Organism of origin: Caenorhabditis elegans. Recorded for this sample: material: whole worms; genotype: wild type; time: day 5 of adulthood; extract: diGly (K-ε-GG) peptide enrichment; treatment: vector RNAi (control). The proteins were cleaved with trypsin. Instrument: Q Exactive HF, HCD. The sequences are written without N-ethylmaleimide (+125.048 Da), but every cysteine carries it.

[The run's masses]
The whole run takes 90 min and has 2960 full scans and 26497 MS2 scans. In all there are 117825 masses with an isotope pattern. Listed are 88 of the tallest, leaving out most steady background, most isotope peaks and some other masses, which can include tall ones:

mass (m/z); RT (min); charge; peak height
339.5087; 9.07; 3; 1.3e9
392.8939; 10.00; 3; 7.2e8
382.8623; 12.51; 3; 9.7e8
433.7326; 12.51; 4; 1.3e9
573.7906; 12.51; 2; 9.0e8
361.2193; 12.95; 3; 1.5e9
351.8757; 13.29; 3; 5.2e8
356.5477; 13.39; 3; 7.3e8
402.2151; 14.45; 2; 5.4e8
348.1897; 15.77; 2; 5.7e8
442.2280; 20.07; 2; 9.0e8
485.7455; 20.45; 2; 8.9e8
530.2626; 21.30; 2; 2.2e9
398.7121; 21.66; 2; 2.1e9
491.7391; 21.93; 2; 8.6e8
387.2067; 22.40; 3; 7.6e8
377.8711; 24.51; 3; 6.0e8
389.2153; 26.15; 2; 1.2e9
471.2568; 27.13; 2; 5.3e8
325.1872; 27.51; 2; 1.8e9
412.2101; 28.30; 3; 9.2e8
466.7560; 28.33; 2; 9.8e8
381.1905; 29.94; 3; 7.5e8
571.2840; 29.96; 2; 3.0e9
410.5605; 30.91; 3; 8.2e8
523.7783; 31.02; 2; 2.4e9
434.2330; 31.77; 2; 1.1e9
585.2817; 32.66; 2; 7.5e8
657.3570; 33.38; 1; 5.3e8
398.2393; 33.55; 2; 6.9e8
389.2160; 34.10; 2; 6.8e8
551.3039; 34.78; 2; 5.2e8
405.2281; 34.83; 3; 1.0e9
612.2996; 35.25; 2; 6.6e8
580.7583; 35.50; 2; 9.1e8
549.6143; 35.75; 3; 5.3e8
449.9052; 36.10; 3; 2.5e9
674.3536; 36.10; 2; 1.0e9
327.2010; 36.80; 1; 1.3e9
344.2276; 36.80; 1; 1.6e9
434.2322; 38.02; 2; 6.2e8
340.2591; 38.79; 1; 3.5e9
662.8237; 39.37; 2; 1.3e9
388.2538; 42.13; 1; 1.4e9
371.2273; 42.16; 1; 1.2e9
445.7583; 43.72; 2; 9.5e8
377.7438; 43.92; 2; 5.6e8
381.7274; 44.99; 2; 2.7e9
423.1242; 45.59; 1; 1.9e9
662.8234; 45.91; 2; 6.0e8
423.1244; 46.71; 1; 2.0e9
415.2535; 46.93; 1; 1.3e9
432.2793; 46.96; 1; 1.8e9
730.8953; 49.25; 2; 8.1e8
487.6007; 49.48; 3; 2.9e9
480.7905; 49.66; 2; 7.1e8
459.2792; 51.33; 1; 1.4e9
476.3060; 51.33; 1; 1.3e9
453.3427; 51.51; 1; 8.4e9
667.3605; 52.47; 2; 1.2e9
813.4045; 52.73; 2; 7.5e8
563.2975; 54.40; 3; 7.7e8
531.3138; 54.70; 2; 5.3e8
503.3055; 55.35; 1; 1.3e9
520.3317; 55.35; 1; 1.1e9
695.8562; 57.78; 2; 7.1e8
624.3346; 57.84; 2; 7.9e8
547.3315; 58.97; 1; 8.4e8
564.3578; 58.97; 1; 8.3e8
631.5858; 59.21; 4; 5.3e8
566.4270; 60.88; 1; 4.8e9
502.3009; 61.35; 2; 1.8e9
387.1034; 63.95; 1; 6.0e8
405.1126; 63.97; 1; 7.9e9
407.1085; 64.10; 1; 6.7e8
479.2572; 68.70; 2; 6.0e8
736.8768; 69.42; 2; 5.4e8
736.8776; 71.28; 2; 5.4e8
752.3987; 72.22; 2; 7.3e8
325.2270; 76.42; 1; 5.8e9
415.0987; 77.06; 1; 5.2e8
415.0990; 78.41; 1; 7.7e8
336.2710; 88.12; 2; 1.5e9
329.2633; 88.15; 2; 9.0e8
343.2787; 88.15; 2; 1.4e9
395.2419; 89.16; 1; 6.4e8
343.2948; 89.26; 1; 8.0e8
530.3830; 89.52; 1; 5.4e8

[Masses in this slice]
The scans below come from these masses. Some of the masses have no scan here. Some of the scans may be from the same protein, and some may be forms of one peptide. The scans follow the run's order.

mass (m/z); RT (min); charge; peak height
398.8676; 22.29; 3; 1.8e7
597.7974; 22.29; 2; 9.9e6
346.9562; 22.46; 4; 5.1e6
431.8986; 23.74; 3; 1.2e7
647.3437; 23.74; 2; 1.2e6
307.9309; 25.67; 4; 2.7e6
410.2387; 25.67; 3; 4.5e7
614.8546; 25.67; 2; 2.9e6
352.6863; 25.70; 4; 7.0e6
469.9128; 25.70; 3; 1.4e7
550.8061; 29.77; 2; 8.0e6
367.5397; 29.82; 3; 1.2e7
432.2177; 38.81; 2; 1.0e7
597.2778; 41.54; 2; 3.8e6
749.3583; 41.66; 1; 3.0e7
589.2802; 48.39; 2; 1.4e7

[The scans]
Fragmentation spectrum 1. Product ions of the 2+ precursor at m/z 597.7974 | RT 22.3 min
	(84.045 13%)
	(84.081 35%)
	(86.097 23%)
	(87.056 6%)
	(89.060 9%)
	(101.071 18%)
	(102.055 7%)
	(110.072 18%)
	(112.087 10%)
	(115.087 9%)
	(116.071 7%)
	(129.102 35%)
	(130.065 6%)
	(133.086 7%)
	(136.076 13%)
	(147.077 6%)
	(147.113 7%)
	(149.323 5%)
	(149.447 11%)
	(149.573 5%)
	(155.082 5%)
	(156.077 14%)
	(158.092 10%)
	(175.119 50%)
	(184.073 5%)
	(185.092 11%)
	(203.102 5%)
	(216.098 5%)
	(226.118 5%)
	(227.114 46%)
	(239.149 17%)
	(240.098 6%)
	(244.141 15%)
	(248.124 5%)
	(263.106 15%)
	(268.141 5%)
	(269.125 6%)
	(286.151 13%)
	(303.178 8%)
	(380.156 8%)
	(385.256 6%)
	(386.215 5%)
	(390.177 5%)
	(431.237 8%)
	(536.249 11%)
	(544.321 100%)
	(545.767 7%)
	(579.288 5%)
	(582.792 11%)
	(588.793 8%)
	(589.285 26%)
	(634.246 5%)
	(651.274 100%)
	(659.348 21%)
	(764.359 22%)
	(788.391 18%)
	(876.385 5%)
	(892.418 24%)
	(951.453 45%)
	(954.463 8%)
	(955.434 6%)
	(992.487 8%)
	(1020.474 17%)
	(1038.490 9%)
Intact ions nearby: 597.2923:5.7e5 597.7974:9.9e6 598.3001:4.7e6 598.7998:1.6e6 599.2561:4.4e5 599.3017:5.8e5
Best hit: SRYEDIQQR (prob. 0.99)
Assigned peaks:
- 84.05: immonium E-H2O
- 86.10: immonium L/I
- 101.07: immonium Q
- 102.06: immonium E
- 112.09: immonium R-NH3
- 136.08: immonium Y
- 158.09: y1-NH3
- 175.12: y1
- 227.11: b2-NH3
- 244.14: b2
- 286.15: y2-NH3
- 303.18: y2
- 390.18: b3-NH3
- 431.24: y3
- 536.25: b4
- 544.32: y4
- 545.77: y8-NH3 2+
- 588.79: p-H2O 2+
- 589.29: p-NH3 2+
- 634.25: b5-NH3
- 651.27: b5
- 659.35: y5
- 764.36: b6
- 788.39: y6
- 892.42: b7
- 951.45: y7
- 992.49: a8
- 1020.47: b8

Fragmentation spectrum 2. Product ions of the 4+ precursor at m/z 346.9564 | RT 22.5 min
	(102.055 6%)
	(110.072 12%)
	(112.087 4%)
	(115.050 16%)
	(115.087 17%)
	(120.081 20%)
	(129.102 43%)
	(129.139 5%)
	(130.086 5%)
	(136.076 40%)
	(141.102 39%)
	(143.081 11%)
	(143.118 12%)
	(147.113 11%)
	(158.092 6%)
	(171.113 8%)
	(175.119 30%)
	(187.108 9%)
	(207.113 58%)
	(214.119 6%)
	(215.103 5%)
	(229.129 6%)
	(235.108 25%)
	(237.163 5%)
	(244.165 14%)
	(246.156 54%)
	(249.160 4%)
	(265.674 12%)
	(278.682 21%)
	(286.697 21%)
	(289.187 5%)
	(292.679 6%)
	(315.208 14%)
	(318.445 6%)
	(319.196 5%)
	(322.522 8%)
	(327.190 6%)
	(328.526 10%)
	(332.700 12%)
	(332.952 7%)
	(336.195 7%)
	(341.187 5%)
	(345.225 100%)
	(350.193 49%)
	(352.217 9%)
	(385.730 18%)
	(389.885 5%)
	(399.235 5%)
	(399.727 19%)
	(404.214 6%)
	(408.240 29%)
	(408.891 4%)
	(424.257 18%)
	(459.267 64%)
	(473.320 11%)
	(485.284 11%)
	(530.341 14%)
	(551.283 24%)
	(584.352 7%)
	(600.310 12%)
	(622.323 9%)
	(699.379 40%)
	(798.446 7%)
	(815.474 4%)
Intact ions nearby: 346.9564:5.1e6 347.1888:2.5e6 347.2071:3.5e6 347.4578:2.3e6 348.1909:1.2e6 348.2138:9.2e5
Best hit: RKAEVDVK[+114.0429]VAR (prob. 0.99)
Assigned peaks:
- 102.06: immonium E
- 112.09: immonium R-NH3
- 158.09: y1-NH3
- 175.12: y1
- 229.13: y2-NH3
- 246.16: y2
- 292.68: b5 2+
- 341.19: b6-H2O 2+
- 345.23: y3
- 350.19: b6 2+
- 399.73: b7 2+
- 485.28: b4
- 584.35: b5
- 699.38: b6
- 798.45: b7

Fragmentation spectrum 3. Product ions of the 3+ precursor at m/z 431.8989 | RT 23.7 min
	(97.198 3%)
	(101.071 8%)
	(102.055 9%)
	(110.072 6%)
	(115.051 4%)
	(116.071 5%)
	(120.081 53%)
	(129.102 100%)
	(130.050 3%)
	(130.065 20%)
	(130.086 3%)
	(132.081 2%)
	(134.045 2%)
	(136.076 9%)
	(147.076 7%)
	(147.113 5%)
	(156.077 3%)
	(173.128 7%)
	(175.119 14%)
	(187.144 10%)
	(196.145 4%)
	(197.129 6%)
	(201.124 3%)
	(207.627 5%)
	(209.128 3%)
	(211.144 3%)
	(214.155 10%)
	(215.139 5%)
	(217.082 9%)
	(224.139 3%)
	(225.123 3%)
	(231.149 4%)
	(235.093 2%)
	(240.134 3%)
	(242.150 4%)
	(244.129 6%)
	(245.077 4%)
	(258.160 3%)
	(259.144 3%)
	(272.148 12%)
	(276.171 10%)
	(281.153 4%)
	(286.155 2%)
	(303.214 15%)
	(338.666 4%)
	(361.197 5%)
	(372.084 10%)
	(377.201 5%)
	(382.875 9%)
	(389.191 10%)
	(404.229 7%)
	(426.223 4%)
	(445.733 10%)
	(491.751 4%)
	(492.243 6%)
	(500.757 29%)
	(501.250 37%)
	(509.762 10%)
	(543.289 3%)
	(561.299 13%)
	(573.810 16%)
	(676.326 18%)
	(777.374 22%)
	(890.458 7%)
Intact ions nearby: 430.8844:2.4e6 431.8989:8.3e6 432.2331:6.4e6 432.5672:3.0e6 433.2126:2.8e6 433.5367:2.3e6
Best hit: FKQLTDEEKR (prob. 0.99)
Assigned peaks:
- 101.07: immonium Q
- 102.06: immonium E
- 120.08: immonium F
- 175.12: y1
- 187.14: int. LT-CO
- 197.13: int. LT-H2O
- 207.63: y3-H2O 2+
- 214.16: int. QL-CO
- 215.14: int. LT
- 217.08: int. TD
- 242.15: int. QL
- 245.08: int. DE
- 258.16: b2-H2O
- 259.14: b2-NH3
- 272.15: y4-H2O 2+
- 276.17: b2
- 281.15: y4 2+
- 303.21: y2
- 338.67: y5 2+
- 382.88: y9 3+
- 389.19: y6 2+
- 404.23: b3
- 426.22: p-NH3 3+
- 445.73: y7 2+
- 500.76: y8-H2O 2+
- 501.25: y8-NH3 2+
- 509.76: y8 2+
- 543.29: y4-H2O
- 561.30: y4
- 573.81: y9 2+
- 676.33: y5
- 777.37: y6
- 890.46: y7

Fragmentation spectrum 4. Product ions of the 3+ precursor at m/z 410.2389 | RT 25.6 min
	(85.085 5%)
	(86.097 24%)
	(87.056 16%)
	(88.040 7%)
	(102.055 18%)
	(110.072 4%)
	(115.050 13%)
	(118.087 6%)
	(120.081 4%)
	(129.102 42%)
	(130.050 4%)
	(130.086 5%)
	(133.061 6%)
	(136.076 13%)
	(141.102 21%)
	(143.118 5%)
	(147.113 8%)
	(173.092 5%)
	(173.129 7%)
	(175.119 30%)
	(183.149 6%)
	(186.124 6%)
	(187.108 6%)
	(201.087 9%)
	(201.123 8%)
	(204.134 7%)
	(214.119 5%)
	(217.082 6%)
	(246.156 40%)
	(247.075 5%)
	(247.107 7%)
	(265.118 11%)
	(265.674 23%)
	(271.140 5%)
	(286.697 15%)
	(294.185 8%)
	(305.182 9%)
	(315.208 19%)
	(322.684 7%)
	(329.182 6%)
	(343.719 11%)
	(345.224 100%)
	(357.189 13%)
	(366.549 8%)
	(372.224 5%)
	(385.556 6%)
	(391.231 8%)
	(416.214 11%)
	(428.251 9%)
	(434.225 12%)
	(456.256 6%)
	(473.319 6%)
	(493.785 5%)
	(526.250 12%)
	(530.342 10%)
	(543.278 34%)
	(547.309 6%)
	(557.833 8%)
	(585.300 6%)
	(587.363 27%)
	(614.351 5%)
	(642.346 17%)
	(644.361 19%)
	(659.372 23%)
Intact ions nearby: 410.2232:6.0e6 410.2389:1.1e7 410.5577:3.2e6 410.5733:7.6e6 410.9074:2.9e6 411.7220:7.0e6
Relative to scan 2, this peptide measures about 156.10 Da lighter. Recurring here: that scan's y1, y2 and y3. Moved by the same mass: that scan's b4 to 329.18 (b3 here), b5 to 428.25 (b4 here), b6 to 543.28 (b5 here), b7 to 642.35 (b6 here).
Best hit: KAEVDVK[+114.0429]VAR (prob. 0.99)
Assigned peaks:
- 88.04: immonium D
- 102.06: immonium E
- 175.12: y1
- 246.16: y2
- 294.19: y4 2+
- 329.18: b3
- 343.72: y5 2+
- 345.22: y3
- 428.25: b4
- 526.25: b5-NH3
- 543.28: b5
- 587.36: y4
- 614.35: a6
- 642.35: b6

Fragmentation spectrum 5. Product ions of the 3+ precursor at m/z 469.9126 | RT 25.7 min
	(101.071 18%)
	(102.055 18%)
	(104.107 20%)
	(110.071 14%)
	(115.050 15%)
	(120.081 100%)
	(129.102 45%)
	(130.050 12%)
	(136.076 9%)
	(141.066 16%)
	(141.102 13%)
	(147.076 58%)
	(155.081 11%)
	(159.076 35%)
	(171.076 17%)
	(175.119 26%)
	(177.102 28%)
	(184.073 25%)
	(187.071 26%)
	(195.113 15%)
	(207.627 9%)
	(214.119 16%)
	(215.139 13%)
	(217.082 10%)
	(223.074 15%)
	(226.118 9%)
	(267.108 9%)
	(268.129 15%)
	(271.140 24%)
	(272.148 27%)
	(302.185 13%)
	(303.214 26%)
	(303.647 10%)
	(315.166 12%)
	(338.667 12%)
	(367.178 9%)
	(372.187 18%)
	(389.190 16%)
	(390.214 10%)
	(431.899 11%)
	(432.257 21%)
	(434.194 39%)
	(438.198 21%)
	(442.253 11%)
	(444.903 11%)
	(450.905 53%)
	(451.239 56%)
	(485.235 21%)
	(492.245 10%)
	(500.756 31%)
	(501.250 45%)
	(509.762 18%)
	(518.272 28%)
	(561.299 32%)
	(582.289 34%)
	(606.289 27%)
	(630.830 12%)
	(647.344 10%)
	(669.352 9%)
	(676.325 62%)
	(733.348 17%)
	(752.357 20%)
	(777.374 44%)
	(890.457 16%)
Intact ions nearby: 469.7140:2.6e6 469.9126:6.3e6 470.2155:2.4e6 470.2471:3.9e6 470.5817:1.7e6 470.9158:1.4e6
Against scan 3, this peptide measures about 114.04 Da heavier. The peaks in common include scan 3's y2, y4, y5, y5 2+, y6, y6 2+, y7 and y8 2+. Shifted by that mass, divided by the ion's charge: that scan's b2 to 390.21, b3 to 518.27, y9 2+ to 630.83.
Best hit: FK[+114.0429]QLTDEEKR (prob. 0.99)
Assigned peaks:
- 101.07: immonium Q
- 102.06: immonium E
- 120.08: immonium F
- 175.12: y1
- 207.63: y3-H2O 2+
- 272.15: y4-H2O 2+
- 303.21: y2
- 338.67: y5 2+
- 389.19: y6 2+
- 390.21: b2
- 432.26: y3
- 500.76: y8-H2O 2+
- 501.25: b3-NH3
- 509.76: y8 2+
- 518.27: b3
- 561.30: y4
- 630.83: y9 2+
- 676.33: y5
- 777.37: y6
- 890.46: y7

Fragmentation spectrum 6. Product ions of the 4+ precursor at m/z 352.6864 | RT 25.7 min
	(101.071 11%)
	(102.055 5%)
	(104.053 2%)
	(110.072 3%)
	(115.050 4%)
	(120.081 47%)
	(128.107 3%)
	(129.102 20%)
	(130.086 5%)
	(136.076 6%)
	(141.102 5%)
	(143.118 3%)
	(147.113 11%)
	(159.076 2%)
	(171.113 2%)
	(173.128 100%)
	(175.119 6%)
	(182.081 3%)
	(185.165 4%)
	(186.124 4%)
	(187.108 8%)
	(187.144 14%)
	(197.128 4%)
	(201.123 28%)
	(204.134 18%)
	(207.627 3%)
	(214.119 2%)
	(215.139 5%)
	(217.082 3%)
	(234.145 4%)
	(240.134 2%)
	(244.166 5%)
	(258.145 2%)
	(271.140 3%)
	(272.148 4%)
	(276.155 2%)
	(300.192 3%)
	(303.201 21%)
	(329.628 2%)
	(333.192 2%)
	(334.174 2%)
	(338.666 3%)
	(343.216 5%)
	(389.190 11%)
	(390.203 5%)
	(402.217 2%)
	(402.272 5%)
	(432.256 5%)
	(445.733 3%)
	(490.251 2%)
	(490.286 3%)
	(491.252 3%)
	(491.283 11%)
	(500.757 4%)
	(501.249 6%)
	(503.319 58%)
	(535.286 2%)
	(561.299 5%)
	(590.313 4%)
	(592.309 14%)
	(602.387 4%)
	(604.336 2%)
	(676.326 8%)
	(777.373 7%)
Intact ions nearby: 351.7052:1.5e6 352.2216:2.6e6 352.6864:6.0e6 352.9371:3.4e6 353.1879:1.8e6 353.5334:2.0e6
Same neutral mass as scan 5, at another charge and at about the same time. Recurring here: that scan's y1, y3, y4, y5, y5 2+, y6 and y6 2+.
Best hit: FK[+114.0429]QLTDEEKR (prob. 0.99)
Assigned peaks:
- 101.07: immonium Q
- 102.06: immonium E
- 120.08: immonium F
- 175.12: y1
- 207.63: y3-H2O 2+
- 272.15: y4-H2O 2+
- 338.67: y5 2+
- 389.19: y6 2+
- 432.26: y3
- 445.73: y7 2+
- 500.76: y8-H2O 2+
- 501.25: b3-NH3
- 561.30: y4
- 676.33: y5
- 777.37: y6

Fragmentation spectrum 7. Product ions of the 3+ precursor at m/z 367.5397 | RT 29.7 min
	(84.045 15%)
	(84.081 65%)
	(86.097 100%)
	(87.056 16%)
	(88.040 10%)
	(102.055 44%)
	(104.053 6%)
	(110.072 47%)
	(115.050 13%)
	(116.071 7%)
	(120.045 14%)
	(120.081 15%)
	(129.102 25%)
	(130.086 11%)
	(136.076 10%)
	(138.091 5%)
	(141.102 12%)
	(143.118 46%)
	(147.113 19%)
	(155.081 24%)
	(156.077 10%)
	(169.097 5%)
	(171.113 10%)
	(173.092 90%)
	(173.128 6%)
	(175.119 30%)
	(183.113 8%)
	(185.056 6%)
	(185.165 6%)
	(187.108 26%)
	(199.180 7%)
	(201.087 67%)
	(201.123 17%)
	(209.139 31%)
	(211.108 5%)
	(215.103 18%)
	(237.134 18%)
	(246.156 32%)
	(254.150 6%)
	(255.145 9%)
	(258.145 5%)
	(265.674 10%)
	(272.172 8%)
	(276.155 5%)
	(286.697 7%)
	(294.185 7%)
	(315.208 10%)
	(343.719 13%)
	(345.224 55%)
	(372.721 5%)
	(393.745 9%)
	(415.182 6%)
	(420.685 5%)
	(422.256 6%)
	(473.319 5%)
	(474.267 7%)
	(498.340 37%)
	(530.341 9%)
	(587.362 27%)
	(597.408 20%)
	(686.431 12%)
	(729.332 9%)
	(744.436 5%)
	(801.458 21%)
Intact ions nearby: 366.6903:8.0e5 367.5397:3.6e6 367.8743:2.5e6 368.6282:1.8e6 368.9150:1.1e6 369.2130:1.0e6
Relative to scan 4, the neutral mass is about 128.10 Da lighter. Recurring here: that scan's y1, y2, y3, y4, y4 2+ and y5 2+. Moved by the same mass: scan 4's b3 to 201.09 (b2 here), b5 to 415.18 (b4 here).
Best hit: AEVDVK[+114.0429]VAR (prob. 0.99)
Assigned peaks:
- 84.05: immonium E-H2O
- 88.04: immonium D
- 102.06: immonium E
- 173.09: a2
- 175.12: y1
- 201.09: b2
- 246.16: y2
- 294.19: y4 2+
- 343.72: y5 2+
- 345.22: y3
- 415.18: b4
- 587.36: y4
- 686.43: y5
- 801.46: y6

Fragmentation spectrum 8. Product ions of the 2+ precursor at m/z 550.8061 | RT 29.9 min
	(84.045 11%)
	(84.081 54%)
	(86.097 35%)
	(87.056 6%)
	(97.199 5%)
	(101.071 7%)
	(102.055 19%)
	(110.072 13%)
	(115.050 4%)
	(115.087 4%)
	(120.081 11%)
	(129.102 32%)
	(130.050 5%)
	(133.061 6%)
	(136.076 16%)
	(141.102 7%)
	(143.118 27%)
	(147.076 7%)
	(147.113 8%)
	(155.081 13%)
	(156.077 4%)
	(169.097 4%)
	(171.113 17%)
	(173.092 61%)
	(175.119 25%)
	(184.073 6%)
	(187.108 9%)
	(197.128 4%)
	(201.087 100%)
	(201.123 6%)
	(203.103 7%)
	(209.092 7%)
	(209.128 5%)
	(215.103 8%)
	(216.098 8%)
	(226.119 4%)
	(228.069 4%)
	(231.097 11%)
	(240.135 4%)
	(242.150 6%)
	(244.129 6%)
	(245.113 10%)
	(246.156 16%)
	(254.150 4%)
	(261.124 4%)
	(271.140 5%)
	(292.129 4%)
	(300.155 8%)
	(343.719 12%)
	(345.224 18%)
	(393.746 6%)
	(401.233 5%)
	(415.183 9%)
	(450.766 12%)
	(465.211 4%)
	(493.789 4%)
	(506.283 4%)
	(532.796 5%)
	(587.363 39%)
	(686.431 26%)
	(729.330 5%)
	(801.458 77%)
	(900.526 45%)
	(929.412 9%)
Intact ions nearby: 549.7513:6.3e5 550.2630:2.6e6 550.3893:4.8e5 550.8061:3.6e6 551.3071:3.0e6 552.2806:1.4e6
The same neutral mass as scan 7, in a different charge state and at about the same time. Shared peaks include that scan's b4, y1, y2, y3, y4, y5, y5 2+ and y6.
Best hit: AEVDVK[+114.0429]VAR (prob. 0.99)
Assigned peaks:
- 84.05: immonium E-H2O
- 102.06: immonium E
- 143.12: int. VA-CO
- 171.11: int. VA
- 173.09: a2
- 175.12: y1
- 187.11: int. VD-CO
- 201.09: b2
- 215.10: int. VD
- 246.16: y2
- 300.16: b3
- 343.72: y5 2+
- 345.22: y3
- 401.23: y6 2+
- 415.18: b4
- 450.77: y7 2+
- 506.28: y8-H2O 2+
- 587.36: y4
- 686.43: y5
- 801.46: y6
- 900.53: y7

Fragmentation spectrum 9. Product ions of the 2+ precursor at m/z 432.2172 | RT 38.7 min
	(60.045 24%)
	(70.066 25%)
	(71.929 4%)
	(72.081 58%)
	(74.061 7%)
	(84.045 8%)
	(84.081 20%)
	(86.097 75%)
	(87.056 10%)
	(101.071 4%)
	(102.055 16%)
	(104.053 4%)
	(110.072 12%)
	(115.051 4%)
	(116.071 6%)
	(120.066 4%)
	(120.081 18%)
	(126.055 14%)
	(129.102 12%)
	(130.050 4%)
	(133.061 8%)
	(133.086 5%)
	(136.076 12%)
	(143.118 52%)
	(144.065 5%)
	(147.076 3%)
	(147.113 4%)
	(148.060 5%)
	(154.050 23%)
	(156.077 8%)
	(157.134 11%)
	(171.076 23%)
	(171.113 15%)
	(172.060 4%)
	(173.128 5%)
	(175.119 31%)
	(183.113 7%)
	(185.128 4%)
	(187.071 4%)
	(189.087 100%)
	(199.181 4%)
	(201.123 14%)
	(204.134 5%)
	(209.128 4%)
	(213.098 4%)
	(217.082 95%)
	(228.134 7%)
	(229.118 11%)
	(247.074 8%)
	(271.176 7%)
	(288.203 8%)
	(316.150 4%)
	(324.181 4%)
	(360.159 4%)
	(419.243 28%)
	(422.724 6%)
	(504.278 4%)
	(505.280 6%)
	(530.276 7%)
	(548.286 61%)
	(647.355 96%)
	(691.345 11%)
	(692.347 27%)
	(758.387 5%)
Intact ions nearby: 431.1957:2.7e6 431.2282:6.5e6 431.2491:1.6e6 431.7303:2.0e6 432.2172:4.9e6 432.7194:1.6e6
Best hit: SEVEMLR (prob. 0.98)
Assigned peaks:
- 60.05: a1
- 72.08: immonium V
- 84.05: immonium E-H2O
- 86.10: immonium L/I
- 102.06: immonium E
- 104.05: immonium M
- 175.12: y1
- 189.09: a2
- 201.12: int. EV-CO
- 217.08: b2
- 229.12: int. EV
- 271.18: y2-NH3
- 288.20: y2
- 316.15: b3
- 324.18: y5 2+
- 360.16: int. VEM
- 419.24: y3
- 530.28: y4-H2O
- 548.29: y4
- 647.36: y5
- 758.39: y6-H2O

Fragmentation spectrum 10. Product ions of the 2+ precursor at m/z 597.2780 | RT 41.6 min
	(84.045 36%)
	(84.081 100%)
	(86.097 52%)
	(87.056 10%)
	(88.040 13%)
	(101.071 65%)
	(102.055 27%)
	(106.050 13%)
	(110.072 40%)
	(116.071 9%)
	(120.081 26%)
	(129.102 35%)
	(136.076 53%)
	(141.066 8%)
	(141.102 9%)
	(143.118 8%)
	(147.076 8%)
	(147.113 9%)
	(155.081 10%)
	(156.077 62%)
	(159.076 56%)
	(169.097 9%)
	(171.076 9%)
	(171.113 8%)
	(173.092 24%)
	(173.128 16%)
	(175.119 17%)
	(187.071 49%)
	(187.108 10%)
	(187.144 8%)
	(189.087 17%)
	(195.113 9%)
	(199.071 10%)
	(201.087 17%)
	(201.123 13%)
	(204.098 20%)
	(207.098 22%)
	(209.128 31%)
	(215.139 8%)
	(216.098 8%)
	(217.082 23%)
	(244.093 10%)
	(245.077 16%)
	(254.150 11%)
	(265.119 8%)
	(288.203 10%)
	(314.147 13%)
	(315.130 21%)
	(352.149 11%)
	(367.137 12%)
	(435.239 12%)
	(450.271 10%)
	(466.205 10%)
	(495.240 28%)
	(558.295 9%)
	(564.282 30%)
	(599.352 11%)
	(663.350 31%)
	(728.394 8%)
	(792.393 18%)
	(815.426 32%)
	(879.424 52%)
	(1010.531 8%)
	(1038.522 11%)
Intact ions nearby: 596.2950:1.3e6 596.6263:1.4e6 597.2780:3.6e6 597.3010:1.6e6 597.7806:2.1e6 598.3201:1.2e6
Best hit: DAQSEVEM[+15.9949]LR (prob. 0.99)
Assigned peaks:
- 84.05: immonium E-H2O
- 86.10: immonium L/I
- 88.04: a1
- 101.07: immonium Q
- 102.06: immonium E
- 159.08: a2
- 175.12: y1
- 187.07: b2
- 288.20: y2
- 315.13: b3
- 435.24: y3
- 495.24: y8-H2O 2+
- 564.28: y4
- 599.35: y5-CH4SO
- 663.35: y5
- 728.39: y6-CH4SO
- 792.39: y6
- 815.43: y7-CH4SO
- 879.42: y7

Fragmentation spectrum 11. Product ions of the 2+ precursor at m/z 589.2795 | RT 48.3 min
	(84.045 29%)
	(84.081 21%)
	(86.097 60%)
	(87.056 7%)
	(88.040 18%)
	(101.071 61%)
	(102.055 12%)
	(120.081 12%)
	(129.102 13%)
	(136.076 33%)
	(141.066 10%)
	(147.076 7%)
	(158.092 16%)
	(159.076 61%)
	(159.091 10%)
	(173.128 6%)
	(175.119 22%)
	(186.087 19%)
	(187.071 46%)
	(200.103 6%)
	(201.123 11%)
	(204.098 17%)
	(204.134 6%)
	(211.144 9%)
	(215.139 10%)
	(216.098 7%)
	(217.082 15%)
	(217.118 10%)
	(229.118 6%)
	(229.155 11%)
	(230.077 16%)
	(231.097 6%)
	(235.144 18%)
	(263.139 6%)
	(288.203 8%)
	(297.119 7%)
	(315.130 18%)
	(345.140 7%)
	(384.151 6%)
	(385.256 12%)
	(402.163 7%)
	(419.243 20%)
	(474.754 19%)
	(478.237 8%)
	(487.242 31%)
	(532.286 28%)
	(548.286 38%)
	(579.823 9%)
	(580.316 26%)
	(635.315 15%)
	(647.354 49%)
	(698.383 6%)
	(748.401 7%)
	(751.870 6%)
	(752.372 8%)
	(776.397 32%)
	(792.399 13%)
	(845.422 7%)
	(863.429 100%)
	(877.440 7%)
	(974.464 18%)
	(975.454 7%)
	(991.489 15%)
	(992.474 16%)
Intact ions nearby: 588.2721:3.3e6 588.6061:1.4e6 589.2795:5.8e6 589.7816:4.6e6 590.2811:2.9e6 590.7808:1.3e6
Compared with scan 10, this peptide measures about 16.00 Da lighter. The peaks in common include that scan's b2, b3, y1 and y2. Moved by the same mass: scan 10's y3 to 419.24, y4 to 548.29, y5 to 647.35, y6 to 776.40, y7 to 863.43.
Best hit: DAQSEVEMLR (prob. 0.99)
Assigned peaks:
- 84.05: immonium E-H2O
- 86.10: immonium L/I
- 88.04: a1
- 101.07: immonium Q
- 102.06: immonium E
- 158.09: y1-NH3
- 159.08: a2
- 175.12: y1
- 187.07: b2
- 200.10: int. AQ
- 201.12: int. EV-CO
- 216.10: int. QS
- 217.08: int. SE
- 229.12: int. EV
- 288.20: y2
- 297.12: b3-H2O
- 315.13: b3
- 345.14: int. QSE
- 384.15: b4-H2O
- 402.16: b4
- 419.24: y3
- 487.24: y8-H2O 2+
- 548.29: y4
- 647.35: y5
- 776.40: y6
- 845.42: y7-H2O
- 863.43: y7
- 974.46: y8-NH3
- 991.49: y8

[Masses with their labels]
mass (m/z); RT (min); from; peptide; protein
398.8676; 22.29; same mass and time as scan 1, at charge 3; SRYEDIQQR; ifb-1
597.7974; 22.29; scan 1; SRYEDIQQR; ifb-1
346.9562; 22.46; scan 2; RKAEVDVK[+114.0429]VAR; ifb-1
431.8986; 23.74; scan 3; FKQLTDEEKR; ifb-1
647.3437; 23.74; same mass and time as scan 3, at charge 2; FKQLTDEEKR; ifb-1
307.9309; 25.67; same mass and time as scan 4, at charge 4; KAEVDVK[+114.0429]VAR; ifb-1
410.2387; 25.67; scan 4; KAEVDVK[+114.0429]VAR; ifb-1
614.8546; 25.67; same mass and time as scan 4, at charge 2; KAEVDVK[+114.0429]VAR; ifb-1
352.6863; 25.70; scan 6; FK[+114.0429]QLTDEEKR; ifb-1
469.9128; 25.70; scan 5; FK[+114.0429]QLTDEEKR; ifb-1
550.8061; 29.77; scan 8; AEVDVK[+114.0429]VAR; ifb-1
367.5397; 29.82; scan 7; AEVDVK[+114.0429]VAR; ifb-1
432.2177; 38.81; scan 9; SEVEMLR; ifb-1
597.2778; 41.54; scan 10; DAQSEVEM[+15.9949]LR; ifb-1
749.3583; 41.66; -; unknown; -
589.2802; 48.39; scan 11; DAQSEVEMLR; ifb-1

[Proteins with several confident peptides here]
- Scans 1, 2, 3, 4, 5, 6, 7, 8, 9, 10 and 11: 7 peptides of Intermediate filament protein ifb-1 (ifb-1, Q19289). These scans cover residues 148-158, 168-176, 193-202 and 205-214 of its 589 residues.